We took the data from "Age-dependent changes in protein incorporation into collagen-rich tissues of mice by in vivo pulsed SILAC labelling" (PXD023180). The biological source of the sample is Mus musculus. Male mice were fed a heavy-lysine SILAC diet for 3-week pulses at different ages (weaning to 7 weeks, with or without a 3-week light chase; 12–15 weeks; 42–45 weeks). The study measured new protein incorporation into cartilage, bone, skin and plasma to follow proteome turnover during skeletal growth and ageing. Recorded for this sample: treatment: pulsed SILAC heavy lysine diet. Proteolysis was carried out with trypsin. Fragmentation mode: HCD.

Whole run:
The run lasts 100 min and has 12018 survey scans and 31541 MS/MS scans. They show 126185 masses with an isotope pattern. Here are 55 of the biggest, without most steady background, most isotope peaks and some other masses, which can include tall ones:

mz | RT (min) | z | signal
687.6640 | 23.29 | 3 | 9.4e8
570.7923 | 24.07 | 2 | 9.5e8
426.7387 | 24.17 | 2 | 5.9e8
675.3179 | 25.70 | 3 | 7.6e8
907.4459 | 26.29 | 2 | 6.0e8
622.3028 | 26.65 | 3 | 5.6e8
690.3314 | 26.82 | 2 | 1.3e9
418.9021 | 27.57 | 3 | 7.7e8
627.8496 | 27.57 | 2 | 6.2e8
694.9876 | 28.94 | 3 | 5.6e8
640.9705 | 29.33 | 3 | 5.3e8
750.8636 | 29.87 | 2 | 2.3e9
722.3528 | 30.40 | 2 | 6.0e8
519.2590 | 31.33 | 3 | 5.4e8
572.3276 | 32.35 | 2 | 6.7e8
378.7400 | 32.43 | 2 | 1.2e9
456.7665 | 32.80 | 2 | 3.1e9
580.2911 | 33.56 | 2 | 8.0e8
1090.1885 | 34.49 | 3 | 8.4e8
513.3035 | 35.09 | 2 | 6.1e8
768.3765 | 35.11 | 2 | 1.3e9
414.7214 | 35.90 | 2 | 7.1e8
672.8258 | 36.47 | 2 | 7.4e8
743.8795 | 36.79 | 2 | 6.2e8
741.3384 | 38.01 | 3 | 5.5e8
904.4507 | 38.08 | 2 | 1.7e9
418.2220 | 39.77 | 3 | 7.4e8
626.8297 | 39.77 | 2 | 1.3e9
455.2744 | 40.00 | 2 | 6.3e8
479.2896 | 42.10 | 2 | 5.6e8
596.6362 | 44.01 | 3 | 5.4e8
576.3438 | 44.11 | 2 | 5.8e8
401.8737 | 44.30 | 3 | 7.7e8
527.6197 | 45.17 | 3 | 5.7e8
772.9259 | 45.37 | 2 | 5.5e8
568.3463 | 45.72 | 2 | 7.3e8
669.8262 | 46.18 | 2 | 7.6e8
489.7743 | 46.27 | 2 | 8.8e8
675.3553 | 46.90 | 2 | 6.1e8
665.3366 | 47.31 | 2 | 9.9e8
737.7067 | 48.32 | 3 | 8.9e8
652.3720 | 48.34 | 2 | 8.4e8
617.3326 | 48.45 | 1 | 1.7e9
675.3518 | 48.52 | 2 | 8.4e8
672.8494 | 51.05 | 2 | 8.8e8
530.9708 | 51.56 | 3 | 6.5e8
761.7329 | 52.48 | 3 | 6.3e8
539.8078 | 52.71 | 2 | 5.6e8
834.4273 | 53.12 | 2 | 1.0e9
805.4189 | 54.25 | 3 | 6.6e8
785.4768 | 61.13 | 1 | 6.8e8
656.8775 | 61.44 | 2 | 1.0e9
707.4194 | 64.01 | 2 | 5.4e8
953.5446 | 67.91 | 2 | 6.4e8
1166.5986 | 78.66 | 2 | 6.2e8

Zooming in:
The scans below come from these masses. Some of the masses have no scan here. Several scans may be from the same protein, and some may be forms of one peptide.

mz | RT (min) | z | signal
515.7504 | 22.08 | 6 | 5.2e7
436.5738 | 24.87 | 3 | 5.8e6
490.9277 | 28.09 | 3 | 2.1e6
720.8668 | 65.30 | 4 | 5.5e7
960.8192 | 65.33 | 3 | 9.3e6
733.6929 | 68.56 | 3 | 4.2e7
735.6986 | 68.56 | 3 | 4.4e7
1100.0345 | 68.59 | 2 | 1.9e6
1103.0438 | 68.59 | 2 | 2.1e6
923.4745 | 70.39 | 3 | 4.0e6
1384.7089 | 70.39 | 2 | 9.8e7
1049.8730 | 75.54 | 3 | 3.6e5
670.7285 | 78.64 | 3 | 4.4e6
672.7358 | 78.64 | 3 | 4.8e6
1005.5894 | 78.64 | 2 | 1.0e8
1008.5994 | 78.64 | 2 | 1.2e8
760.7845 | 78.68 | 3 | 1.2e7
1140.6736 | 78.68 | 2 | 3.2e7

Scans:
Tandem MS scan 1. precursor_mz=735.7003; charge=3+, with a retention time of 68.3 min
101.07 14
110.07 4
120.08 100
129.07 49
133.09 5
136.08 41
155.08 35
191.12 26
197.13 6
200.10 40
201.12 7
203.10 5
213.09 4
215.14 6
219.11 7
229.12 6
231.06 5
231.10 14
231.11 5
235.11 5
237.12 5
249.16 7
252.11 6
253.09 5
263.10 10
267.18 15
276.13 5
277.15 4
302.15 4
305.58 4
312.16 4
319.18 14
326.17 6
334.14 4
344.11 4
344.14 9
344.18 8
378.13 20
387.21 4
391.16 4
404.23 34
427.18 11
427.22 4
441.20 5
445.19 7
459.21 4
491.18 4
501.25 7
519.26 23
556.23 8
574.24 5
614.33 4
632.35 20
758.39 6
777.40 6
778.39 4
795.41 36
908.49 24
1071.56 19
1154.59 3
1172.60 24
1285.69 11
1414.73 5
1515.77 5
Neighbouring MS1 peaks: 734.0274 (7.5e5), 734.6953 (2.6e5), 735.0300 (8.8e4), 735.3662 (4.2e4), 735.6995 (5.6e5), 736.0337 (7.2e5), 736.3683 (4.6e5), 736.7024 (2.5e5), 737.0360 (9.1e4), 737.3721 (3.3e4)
Peptide: AGAFDDLTELTYLYLDHNK[Label:13C(6)]
Match confidence: almost certain
Identified fragments:
- y2, 267.18
- y3, 404.23
- y4, 519.26
- y5, 632.35
- y6, 795.41
- y7, 908.49
- y8, 1071.56
- y9, 1172.60
- y10, 1285.69
- y11, 1414.73
- y12, 1515.77
- y12 2+, 758.39
- b2, 129.07
- b3, 200.10
- y3-NH3, 387.21
- y4-H2O, 501.25
- y5-H2O, 614.33
- y6-H2O, 777.40
- y9-H2O, 1154.59
- a2, 101.07
- internal AF-CO, 191.12
- internal LT-H2O, 197.13
- internal DL-CO, 201.12
- internal TE-CO, 203.10
- internal TE-H2O, 213.09
- internal LT, 215.14
- internal AF, 219.11
- internal DL, 229.12
- internal DD, 231.06
- internal TE, 231.10
- internal FD-CO, 235.11
- internal YL-CO, 249.16
- internal HN, 252.11
- internal DH, 253.09
- internal FD, 263.10
- internal GAF, 276.13
- internal YL, 277.15
- internal LTE-H2O, 326.17
- internal AFD, 334.14
- internal DDL, 344.14
- internal LTE, 344.18
- internal FDD, 378.13
- internal GAFD, 391.16
- internal DDLT, 445.19
- internal DLTE, 459.21
- immonium H, 110.07
- immonium F, 120.08
- immonium Y, 136.08
- y6-H2O M+1, 778.39

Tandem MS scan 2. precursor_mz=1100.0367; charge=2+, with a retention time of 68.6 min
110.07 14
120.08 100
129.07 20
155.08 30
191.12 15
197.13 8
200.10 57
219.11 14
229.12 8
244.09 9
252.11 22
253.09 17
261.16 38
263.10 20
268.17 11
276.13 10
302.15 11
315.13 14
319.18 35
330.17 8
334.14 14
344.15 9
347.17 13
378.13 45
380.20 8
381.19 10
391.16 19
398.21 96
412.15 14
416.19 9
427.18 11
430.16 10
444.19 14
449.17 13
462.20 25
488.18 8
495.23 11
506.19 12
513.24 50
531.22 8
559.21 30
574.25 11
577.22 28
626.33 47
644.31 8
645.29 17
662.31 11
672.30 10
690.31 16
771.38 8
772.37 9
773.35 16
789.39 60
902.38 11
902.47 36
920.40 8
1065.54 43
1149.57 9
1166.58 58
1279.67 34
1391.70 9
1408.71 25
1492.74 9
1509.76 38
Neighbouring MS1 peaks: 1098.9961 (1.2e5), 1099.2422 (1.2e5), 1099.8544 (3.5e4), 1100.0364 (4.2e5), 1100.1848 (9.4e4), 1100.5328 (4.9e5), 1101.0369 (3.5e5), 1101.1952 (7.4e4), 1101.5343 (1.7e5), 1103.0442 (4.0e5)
Relative to scan 1, this peptide measures about 6.02 Da lighter. Shared peaks include scan 1's b2 and b3. Shifted by that mass: scan 1's y2 to 261.16, y3 to 398.21, y4 to 513.24, y5 to 626.33, y6 to 789.39.
Peptide: AGAFDDLTELTYLYLDHNK
Match confidence: almost certain
Identified fragments:
- y2, 261.16
- y3, 398.21
- y4, 513.24
- y5, 626.33
- y6, 789.39
- y7, 902.47
- y8, 1065.54
- y9, 1166.58
- y10, 1279.67
- y11, 1408.71
- y12, 1509.76
- b2, 129.07
- b3, 200.10
- b4, 347.17
- b5, 462.20
- b6, 577.22
- b7, 690.31
- b9, 920.40
- y3-H2O, 380.20
- y3-NH3, 381.19
- y4-H2O, 495.23
- y6-H2O, 771.38
- y6-NH3, 772.37
- y12-NH3, 1492.74
- b5-H2O, 444.19
- b6-H2O, 559.21
- b7-H2O, 672.30
- b8-H2O, 773.35
- b9-H2O, 902.38
- a4, 319.18
- a7, 662.31
- internal AF-CO, 191.12
- internal AF, 219.11
- internal DL, 229.12
- internal HN, 252.11
- internal DH, 253.09
- internal FD, 263.10
- internal GAF, 276.13
- internal DLT, 330.17
- internal AFD, 334.14
- internal DDL, 344.15
- internal FDD, 378.13
- internal GAFD, 391.16
- internal AFDD, 449.17
- immonium H, 110.07
- immonium F, 120.08

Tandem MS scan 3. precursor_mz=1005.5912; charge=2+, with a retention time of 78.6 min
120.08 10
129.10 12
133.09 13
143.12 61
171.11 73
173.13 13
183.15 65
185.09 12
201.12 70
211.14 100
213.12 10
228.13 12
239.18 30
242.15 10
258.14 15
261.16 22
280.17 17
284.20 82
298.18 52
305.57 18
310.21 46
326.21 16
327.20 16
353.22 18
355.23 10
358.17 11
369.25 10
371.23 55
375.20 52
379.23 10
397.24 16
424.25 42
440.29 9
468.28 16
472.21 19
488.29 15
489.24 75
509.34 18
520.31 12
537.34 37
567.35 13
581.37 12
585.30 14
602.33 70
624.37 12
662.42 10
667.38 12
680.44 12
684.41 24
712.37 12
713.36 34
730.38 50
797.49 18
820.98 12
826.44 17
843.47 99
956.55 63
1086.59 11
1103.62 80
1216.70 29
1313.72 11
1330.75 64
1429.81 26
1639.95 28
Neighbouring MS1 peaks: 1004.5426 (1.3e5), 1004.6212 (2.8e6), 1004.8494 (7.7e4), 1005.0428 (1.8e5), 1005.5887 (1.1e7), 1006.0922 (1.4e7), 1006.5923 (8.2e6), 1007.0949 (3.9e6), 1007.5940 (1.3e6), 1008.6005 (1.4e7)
Peptide: GLLSPLVNLFILQLNNNK
Match confidence: almost certain
Identified fragments:
- y2, 261.16
- y3, 375.20
- y4, 489.24
- y5, 602.33
- y6, 730.38
- y7, 843.47
- y8, 956.55
- y9, 1103.62
- y10, 1216.70
- y11, 1330.75
- y12, 1429.81
- y14, 1639.95
- b2, 171.11
- b3, 284.20
- b4, 371.23
- b5, 468.28
- b6, 581.37
- b7, 680.44
- y1-H2O, 129.10
- y3-NH3, 358.17
- y4-NH3, 472.21
- y5-NH3, 585.30
- y6-NH3, 713.36
- y7-NH3, 826.44
- y9-NH3, 1086.59
- y11-NH3, 1313.72
- b4-H2O, 353.22
- b7-H2O, 662.42
- a2, 143.12
- a5, 440.29
- internal LS-CO, 173.13
- internal PL-CO, 183.15
- internal SP, 185.09
- internal LS, 201.12
- internal PL, 211.14
- internal NL, 228.13
- internal LQ, 242.15
- internal LSP-H2O, 280.17
- internal LSP, 298.18
- internal PLV, 310.21
- internal LVN, 327.20
- internal ILQ, 355.23
- internal SPLV, 397.24
- internal PLVN, 424.25
- internal NLFI, 488.29
- internal PLVNL, 537.34
- internal PLVNLF, 684.41
- immonium F, 120.08

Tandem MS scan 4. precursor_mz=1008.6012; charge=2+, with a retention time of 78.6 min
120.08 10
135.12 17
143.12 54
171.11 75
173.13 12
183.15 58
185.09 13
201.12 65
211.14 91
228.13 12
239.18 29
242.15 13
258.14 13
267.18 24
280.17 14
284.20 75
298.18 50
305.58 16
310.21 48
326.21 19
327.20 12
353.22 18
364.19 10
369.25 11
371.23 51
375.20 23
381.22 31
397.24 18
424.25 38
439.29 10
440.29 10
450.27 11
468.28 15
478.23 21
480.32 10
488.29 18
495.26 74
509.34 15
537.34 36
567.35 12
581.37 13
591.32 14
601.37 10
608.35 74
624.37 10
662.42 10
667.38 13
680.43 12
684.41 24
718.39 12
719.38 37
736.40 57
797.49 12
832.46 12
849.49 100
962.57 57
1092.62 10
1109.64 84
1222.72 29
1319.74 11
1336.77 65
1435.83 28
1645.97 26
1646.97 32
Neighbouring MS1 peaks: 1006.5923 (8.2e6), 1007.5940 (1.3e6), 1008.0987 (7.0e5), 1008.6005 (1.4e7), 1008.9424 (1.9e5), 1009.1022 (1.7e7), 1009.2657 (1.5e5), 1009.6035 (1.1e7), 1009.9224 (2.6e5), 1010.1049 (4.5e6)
Against scan 3, the neutral mass is about 6.02 Da heavier. Shared peaks include that scan's b2, b3, b4, b5, b6 and b7. Shifted by that mass: that scan's y2 to 267.18, y3 to 381.22, y4 to 495.26, y5 to 608.35, y6 to 736.40.
Peptide: GLLSPLVNLFILQLNNNK[Label:13C(6)]
Match confidence: almost certain
Identified fragments:
- y2, 267.18
- y3, 381.22
- y4, 495.26
- y5, 608.35
- y6, 736.40
- y7, 849.49
- y8, 962.57
- y9, 1109.64
- y10, 1222.72
- y11, 1336.77
- y12, 1435.83
- y14, 1645.97
- b2, 171.11
- b3, 284.20
- b4, 371.23
- b5, 468.28
- b6, 581.37
- b7, 680.43
- y1-H2O, 135.12
- y3-NH3, 364.19
- y4-NH3, 478.23
- y5-NH3, 591.32
- y6-NH3, 719.38
- y7-NH3, 832.46
- y9-NH3, 1092.62
- y11-NH3, 1319.74
- b4-H2O, 353.22
- b5-H2O, 450.27
- b7-H2O, 662.42
- a2, 143.12
- a5, 440.29
- internal LS-CO, 173.13
- internal PL-CO, 183.15
- internal SP, 185.09
- internal LS, 201.12
- internal PL, 211.14
- internal NL, 228.13
- internal LQ, 242.15
- internal LSP-H2O, 280.17
- internal LSP, 298.18
- internal PLV, 310.21
- internal LVN, 327.20
- internal NLF, 375.20
- internal SPLV, 397.24
- internal PLVN, 424.25
- internal NLFI, 488.29
- internal PLVNL, 537.34
- internal PLVNLF, 684.41
- immonium F, 120.08
- y14 M+1, 1646.97

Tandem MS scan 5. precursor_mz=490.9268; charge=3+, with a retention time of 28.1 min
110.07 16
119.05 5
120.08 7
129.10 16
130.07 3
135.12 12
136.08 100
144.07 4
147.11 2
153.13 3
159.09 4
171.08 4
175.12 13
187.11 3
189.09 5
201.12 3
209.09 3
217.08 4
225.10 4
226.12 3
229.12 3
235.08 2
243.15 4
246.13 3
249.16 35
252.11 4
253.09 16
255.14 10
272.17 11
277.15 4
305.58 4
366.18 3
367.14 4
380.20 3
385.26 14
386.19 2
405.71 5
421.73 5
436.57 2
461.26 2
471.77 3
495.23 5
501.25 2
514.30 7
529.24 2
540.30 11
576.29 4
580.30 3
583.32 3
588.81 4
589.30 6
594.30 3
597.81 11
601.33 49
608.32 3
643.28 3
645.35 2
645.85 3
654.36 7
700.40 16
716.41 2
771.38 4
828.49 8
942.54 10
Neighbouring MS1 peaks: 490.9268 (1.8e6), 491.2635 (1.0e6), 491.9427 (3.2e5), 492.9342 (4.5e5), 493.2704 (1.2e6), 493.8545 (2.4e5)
Peptide: YLDHNKVSELPR
Match confidence: almost certain
Identified fragments:
- y1, 175.12
- y2, 272.17
- y3, 385.26
- y4, 514.30
- y5, 601.33
- y6, 700.40
- y7, 828.49
- y8, 942.54
- y8 2+, 471.77
- y9 2+, 540.30
- y10 2+, 597.81
- y11 2+, 654.36
- y11 3+, 436.57
- b2, 277.15
- b4, 529.24
- b5, 643.28
- b6, 771.38
- b6 2+, 386.19
- y2-NH3, 255.14
- y5-H2O, 583.32
- y10-H2O 2+, 588.81
- y10-NH3 2+, 589.30
- y11-H2O 2+, 645.35
- y11-NH3 2+, 645.85
- a2, 249.16
- a4, 501.25
- internal VS, 187.11
- internal SE-CO, 189.09
- internal LD-CO, 201.12
- internal SE, 217.08
- internal DH-CO, 225.10
- internal LD, 229.12
- internal NK, 243.15
- internal HN, 252.11
- internal DH, 253.09
- internal LDH, 366.18
- internal DHN, 367.14
- internal HNK, 380.20
- internal DHNK, 495.23
- immonium H, 110.07
- immonium Y, 136.08

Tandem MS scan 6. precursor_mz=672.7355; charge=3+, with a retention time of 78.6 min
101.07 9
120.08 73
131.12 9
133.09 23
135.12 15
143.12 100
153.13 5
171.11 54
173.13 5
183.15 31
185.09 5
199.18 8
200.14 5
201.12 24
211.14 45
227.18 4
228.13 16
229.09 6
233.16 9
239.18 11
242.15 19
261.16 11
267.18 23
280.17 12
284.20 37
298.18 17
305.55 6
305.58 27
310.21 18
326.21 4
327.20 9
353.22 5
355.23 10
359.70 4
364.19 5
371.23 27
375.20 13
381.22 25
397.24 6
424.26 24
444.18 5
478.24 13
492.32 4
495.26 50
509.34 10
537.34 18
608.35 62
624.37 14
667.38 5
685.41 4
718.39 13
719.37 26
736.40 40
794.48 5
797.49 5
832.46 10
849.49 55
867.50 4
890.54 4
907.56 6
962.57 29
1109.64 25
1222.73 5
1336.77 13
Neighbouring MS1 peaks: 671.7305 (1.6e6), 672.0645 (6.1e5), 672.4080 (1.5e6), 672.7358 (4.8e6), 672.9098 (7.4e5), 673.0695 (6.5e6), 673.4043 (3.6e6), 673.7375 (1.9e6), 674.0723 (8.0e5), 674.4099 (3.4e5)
Same neutral mass as scan 4, at another charge and at about the same time. The peaks in common include that scan's y4, y5, y6, y7, y8, y9, y10 and y11.
Peptide: GLLSPLVNLFILQLNNNK[Label:13C(6)]
Match confidence: almost certain
Identified fragments:
- y1, 153.13
- y2, 267.18
- y3, 381.22
- y4, 495.26
- y5, 608.35
- y6, 736.40
- y7, 849.49
- y8, 962.57
- y9, 1109.64
- y10, 1222.73
- y11, 1336.77
- b2, 171.11
- b3, 284.20
- b4, 371.23
- b8, 794.48
- b9, 907.56
- y1-H2O, 135.12
- y3-NH3, 364.19
- y4-NH3, 478.24
- y6-NH3, 719.37
- y7-NH3, 832.46
- b4-H2O, 353.22
- b9-NH3, 890.54
- a2, 143.12
- internal LS-CO, 173.13
- internal PL-CO, 183.15
- internal SP, 185.09
- internal LL-CO, 199.18
- internal NL-CO, 200.14
- internal LS, 201.12
- internal PL, 211.14
- internal LL, 227.18
- internal NL, 228.13
- internal NN, 229.09
- internal LF-CO, 233.16
- internal LQ, 242.15
- internal LF, 261.16
- internal LSP-H2O, 280.17
- internal LSP, 298.18
- internal PLV, 310.21
- internal LVN, 327.20
- internal ILQ, 355.23
- internal NLF, 375.20
- internal SPLV, 397.24
- internal PLVN, 424.26
- internal PLVNL, 537.34
- immonium Q, 101.07
- immonium F, 120.08

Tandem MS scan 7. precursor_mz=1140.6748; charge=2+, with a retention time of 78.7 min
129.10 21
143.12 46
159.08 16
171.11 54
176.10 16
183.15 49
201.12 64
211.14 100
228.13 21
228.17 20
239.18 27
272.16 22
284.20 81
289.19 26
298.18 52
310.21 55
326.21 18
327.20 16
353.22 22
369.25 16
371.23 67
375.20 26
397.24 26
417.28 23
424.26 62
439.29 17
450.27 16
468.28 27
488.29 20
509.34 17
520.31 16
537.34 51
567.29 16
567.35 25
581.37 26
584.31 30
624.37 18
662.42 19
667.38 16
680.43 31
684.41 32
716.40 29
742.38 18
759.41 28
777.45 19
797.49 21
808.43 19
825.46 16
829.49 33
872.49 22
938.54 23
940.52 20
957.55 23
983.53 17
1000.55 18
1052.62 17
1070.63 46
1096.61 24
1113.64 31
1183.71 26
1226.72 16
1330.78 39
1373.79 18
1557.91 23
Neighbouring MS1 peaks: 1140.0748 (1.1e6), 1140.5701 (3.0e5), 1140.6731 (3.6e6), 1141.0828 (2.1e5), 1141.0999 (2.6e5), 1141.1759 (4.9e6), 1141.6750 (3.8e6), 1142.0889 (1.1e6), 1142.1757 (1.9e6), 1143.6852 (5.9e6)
Compared with scan 3, this peptide measures about 270.17 Da heavier. The peaks in common include that scan's b2, b3, b4, b5, b6 and b7. Moved by the same mass: scan 3's y4 to 759.41 (y6 here), y5 to 872.49 (y7 here), y6 to 1000.55 (y8 here), y7 to 1113.64 (y9 here), y8 to 1226.72 (y10 here).
Peptide: GLLSPLVNLFILQLNNNKIR[Deamidated]
Match confidence: highly likely
Identified fragments:
- y1, 176.10
- y2, 289.19
- y3, 417.28
- y6, 759.41
- y7, 872.49
- y8, 1000.55
- y9, 1113.64
- y10, 1226.72
- y11, 1373.79
- b2, 171.11
- b3, 284.20
- b4, 371.23
- b5, 468.28
- b6, 581.37
- b7, 680.43
- y1-NH3, 159.08
- y2-NH3, 272.16
- y6-NH3, 742.38
- y8-NH3, 983.53
- y9-NH3, 1096.61
- b4-H2O, 353.22
- b5-H2O, 450.27
- b7-H2O, 662.42
- b8-NH3, 777.45
- a2, 143.12
- internal LSP, 298.18
- internal PLV, 310.21
- internal LVN, 327.20
- internal NLF, 375.20
- internal SPLV, 397.24
- internal PLVN, 424.26
- internal NLFI, 488.29
- internal PLVNL, 537.34
- internal PLVNLF, 684.41

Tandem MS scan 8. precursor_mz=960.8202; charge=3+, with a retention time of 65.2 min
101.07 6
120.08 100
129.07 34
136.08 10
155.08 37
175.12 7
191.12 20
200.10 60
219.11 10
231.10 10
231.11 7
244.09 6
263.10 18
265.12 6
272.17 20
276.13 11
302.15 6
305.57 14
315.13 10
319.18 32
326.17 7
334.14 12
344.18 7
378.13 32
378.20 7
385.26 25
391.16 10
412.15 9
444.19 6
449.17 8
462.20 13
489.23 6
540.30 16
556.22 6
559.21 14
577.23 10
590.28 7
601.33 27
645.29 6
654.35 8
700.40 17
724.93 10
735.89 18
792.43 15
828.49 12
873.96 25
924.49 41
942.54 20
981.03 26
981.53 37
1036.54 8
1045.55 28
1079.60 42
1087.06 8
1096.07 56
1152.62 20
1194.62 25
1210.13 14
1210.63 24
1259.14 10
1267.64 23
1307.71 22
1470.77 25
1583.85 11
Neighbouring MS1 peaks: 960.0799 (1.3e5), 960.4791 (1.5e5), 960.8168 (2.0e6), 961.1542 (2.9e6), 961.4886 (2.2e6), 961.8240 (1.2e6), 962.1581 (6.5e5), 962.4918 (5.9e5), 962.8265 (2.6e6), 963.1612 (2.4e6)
Compared with scan 2, the neutral mass is about 681.38 Da heavier. The peaks in common include that scan's b2, b3, b5 and b6. Moved by the same mass: that scan's y2 to 942.54 (y8 here), y3 to 1079.60 (y9 here), y4 to 1194.62 (y10 here), y5 to 1307.71 (y11 here), y6 to 1470.77 (y12 here).
Peptide: AGAFDDLTELTYLYLDHNKVSELPR
Match confidence: almost certain
Identified fragments:
- y1, 175.12
- y2, 272.17
- y3, 385.26
- y5, 601.33
- y6, 700.40
- y7, 828.49
- y8, 942.54
- y9, 1079.60
- y9 2+, 540.30
- y10, 1194.62
- y11, 1307.71
- y11 2+, 654.35
- y12, 1470.77
- y12 2+, 735.89
- y13, 1583.85
- y13 2+, 792.43
- y14 2+, 873.96
- y15 2+, 924.49
- y16 2+, 981.03
- y17 2+, 1045.55
- y18 2+, 1096.07
- y19 2+, 1152.62
- y20 2+, 1210.13
- y21 2+, 1267.64
- b2, 129.07
- b3, 200.10
- b5, 462.20
- b6, 577.23
- y17-H2O 2+, 1036.54
- y18-H2O 2+, 1087.06
- y21-NH3 2+, 1259.14
- b5-H2O, 444.19
- b6-H2O, 559.21
- a2, 101.07
- internal AF-CO, 191.12
- internal AF, 219.11
- internal TE, 231.10
- internal FD, 263.10
- internal TY, 265.12
- internal GAF, 276.13
- internal LTE-H2O, 326.17
- internal AFD, 334.14
- internal LTE, 344.18
- internal FDD, 378.13
- internal LTY, 378.20
- internal GAFD, 391.16
- internal AFDD, 449.17
- immonium F, 120.08
- immonium Y, 136.08
- y16 2+ M+1, 981.53
- y20 2+ M+1, 1210.63

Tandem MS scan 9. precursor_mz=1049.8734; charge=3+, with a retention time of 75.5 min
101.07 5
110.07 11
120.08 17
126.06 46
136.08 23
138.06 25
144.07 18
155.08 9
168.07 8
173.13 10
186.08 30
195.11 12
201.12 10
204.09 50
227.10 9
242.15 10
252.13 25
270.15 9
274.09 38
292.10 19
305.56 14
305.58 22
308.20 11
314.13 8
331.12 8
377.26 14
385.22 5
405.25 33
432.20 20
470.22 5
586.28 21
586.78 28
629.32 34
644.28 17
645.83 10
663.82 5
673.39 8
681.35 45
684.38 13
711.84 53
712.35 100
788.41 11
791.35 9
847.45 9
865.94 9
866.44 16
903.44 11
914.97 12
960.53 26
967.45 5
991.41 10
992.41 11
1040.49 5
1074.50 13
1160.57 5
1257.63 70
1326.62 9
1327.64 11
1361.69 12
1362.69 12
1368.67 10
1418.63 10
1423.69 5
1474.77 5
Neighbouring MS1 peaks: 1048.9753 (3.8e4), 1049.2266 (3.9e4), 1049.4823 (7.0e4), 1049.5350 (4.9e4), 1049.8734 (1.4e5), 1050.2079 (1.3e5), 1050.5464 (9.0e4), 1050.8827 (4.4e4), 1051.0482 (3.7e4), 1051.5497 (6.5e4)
Peptide: DLRWLYLSENALSSLQPGSLDDVENLAK with an M+1 precursor
Match confidence: highly likely
Identified fragments:
- y6, 673.39
- y7, 788.41
- y8, 903.44
- y11, 1160.57
- y12, 1257.63
- y12 2+, 629.32
- b3, 385.22
- b5, 684.38
- b6, 847.45
- b7, 960.53
- b10 2+, 645.83
- b11, 1361.69
- b11 2+, 681.35
- b12, 1474.77
- y13-NH3, 1368.67
- a2, 201.12
- internal SEN, 331.12
- internal PGSLD, 470.22
- immonium Q, 101.07
- immonium Y, 136.08
- b11 M+1, 1362.69

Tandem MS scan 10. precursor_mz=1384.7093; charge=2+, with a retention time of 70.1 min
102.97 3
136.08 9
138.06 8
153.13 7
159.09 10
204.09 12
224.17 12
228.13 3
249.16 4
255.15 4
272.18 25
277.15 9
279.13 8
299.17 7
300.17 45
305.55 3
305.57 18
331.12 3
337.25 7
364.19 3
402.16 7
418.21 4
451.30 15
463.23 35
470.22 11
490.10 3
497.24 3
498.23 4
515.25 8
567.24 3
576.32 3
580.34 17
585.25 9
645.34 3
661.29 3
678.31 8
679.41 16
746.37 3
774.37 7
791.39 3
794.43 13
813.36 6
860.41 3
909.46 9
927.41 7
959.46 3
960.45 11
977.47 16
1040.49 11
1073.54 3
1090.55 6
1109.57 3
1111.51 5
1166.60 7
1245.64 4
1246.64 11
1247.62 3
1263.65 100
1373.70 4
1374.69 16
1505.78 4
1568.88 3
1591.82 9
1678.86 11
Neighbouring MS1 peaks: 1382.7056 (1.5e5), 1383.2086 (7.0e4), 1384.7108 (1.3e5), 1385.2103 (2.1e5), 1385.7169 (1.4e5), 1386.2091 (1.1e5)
Peptide: WLYLSENALSSLQPGSLDDVENLAK[Label:13C(6)]
Match confidence: almost certain
Identified fragments:
- y1, 153.13
- y2, 224.17
- y3, 337.25
- y4, 451.30
- y5, 580.34
- y6, 679.41
- y7, 794.43
- y8, 909.46
- y10, 1109.57
- y11, 1166.60
- y12, 1263.65
- y15, 1591.82
- y16, 1678.86
- b2, 300.17
- b3, 463.23
- b4, 576.32
- b8, 977.47
- b9, 1090.55
- y12-H2O, 1245.64
- y13-H2O, 1373.70
- y13-NH3, 1374.69
- b5-H2O, 645.34
- b8-H2O, 959.46
- b8-NH3, 960.45
- b9-NH3, 1073.54
- a2, 272.18
- internal NL, 228.13
- internal LY-CO, 249.16
- internal LY, 277.15
- internal NAL, 299.17
- internal SEN, 331.12
- internal YLS, 364.19
- internal SENA, 402.16
- internal PGSLD, 470.22
- internal PGSLDD, 585.25
- immonium Y, 136.08
- immonium W, 159.09

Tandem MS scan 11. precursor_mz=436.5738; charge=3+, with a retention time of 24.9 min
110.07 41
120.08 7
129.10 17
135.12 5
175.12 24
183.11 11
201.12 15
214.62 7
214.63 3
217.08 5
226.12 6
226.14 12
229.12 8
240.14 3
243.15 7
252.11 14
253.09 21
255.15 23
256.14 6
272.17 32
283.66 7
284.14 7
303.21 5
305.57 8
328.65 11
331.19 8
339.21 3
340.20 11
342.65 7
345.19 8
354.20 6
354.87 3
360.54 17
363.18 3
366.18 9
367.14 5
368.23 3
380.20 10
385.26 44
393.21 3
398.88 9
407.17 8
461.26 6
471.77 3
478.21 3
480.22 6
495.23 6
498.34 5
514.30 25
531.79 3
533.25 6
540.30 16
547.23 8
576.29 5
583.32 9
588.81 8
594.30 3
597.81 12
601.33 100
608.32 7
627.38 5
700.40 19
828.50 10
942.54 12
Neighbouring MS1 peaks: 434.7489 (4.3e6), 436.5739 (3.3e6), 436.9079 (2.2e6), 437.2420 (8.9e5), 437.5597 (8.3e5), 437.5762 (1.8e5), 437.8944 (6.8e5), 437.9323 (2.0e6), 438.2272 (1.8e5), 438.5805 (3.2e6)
Relative to scan 5, the neutral mass is about 163.06 Da lighter. Shared peaks include that scan's y4, y5, y6, y7, y8, y8 2+, y9 2+ and y10 2+. Moved by the same mass: that scan's b4 to 366.18 (b3 here), b5 to 480.22 (b4 here), b6 to 608.32 (b5 here).
Peptide: LDHNKVSELPR
Match confidence: almost certain
Identified fragments:
- y1, 175.12
- y2, 272.17
- y3, 385.26
- y4, 514.30
- y5, 601.33
- y6, 700.40
- y7, 828.50
- y8, 942.54
- y8 2+, 471.77
- y9 2+, 540.30
- y9 3+, 360.54
- y10 2+, 597.81
- y10 3+, 398.88
- b2, 229.12
- b3, 366.18
- b4, 480.22
- b5, 608.32
- b6 2+, 354.20
- y2-NH3, 255.15
- y3-NH3, 368.23
- y5-H2O, 583.32
- y9-NH3 2+, 531.79
- y10-H2O 2+, 588.81
- b6-H2O 2+, 345.19
- a2, 201.12
- internal SE, 217.08
- internal NK, 243.15
- internal HN, 252.11
- internal DH, 253.09
- internal DHN, 367.14
- internal HNK, 380.20
- internal DHNK, 495.23
- immonium H, 110.07
- y2-NH3 M+1, 256.14

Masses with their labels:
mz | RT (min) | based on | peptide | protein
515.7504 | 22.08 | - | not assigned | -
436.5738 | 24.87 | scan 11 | LDHNKVSELPR | Chad
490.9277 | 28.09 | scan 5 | YLDHNKVSELPR | Chad
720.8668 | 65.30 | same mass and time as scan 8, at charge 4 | AGAFDDLTELTYLYLDHNKVSELPR | Chad
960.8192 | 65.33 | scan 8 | AGAFDDLTELTYLYLDHNKVSELPR | Chad
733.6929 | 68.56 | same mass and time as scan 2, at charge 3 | AGAFDDLTELTYLYLDHNK | Chad
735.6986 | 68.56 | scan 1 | AGAFDDLTELTYLYLDHNK[Label:13C(6)] | Chad
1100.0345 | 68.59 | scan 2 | AGAFDDLTELTYLYLDHNK | Chad
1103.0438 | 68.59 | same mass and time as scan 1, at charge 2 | AGAFDDLTELTYLYLDHNK[Label:13C(6)] | Chad
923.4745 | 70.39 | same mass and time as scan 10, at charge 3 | WLYLSENALSSLQPGSLDDVENLAK[Label:13C(6)] | Chad
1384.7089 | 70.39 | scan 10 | WLYLSENALSSLQPGSLDDVENLAK[Label:13C(6)] | Chad
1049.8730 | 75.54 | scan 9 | DLRWLYLSENALSSLQPGSLDDVENLAK with an M+1 precursor | Chad
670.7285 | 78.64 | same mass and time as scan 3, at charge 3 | GLLSPLVNLFILQLNNNK | Chad
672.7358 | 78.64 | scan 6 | GLLSPLVNLFILQLNNNK[Label:13C(6)] | Chad
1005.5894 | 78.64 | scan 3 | GLLSPLVNLFILQLNNNK | Chad
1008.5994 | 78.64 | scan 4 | GLLSPLVNLFILQLNNNK[Label:13C(6)] | Chad
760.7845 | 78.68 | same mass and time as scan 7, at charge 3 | GLLSPLVNLFILQLNNNKIR[Deamidated] | Chad
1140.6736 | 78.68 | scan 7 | GLLSPLVNLFILQLNNNKIR[Deamidated] | Chad

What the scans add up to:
- Scans 1, 2, 3, 4, 5, 6, 7, 8, 9, 10 and 11: 8 peptides of Chondroadherin (Chad, O55226). These scans cover residues 115-159 and 171-198 of its 358 residues.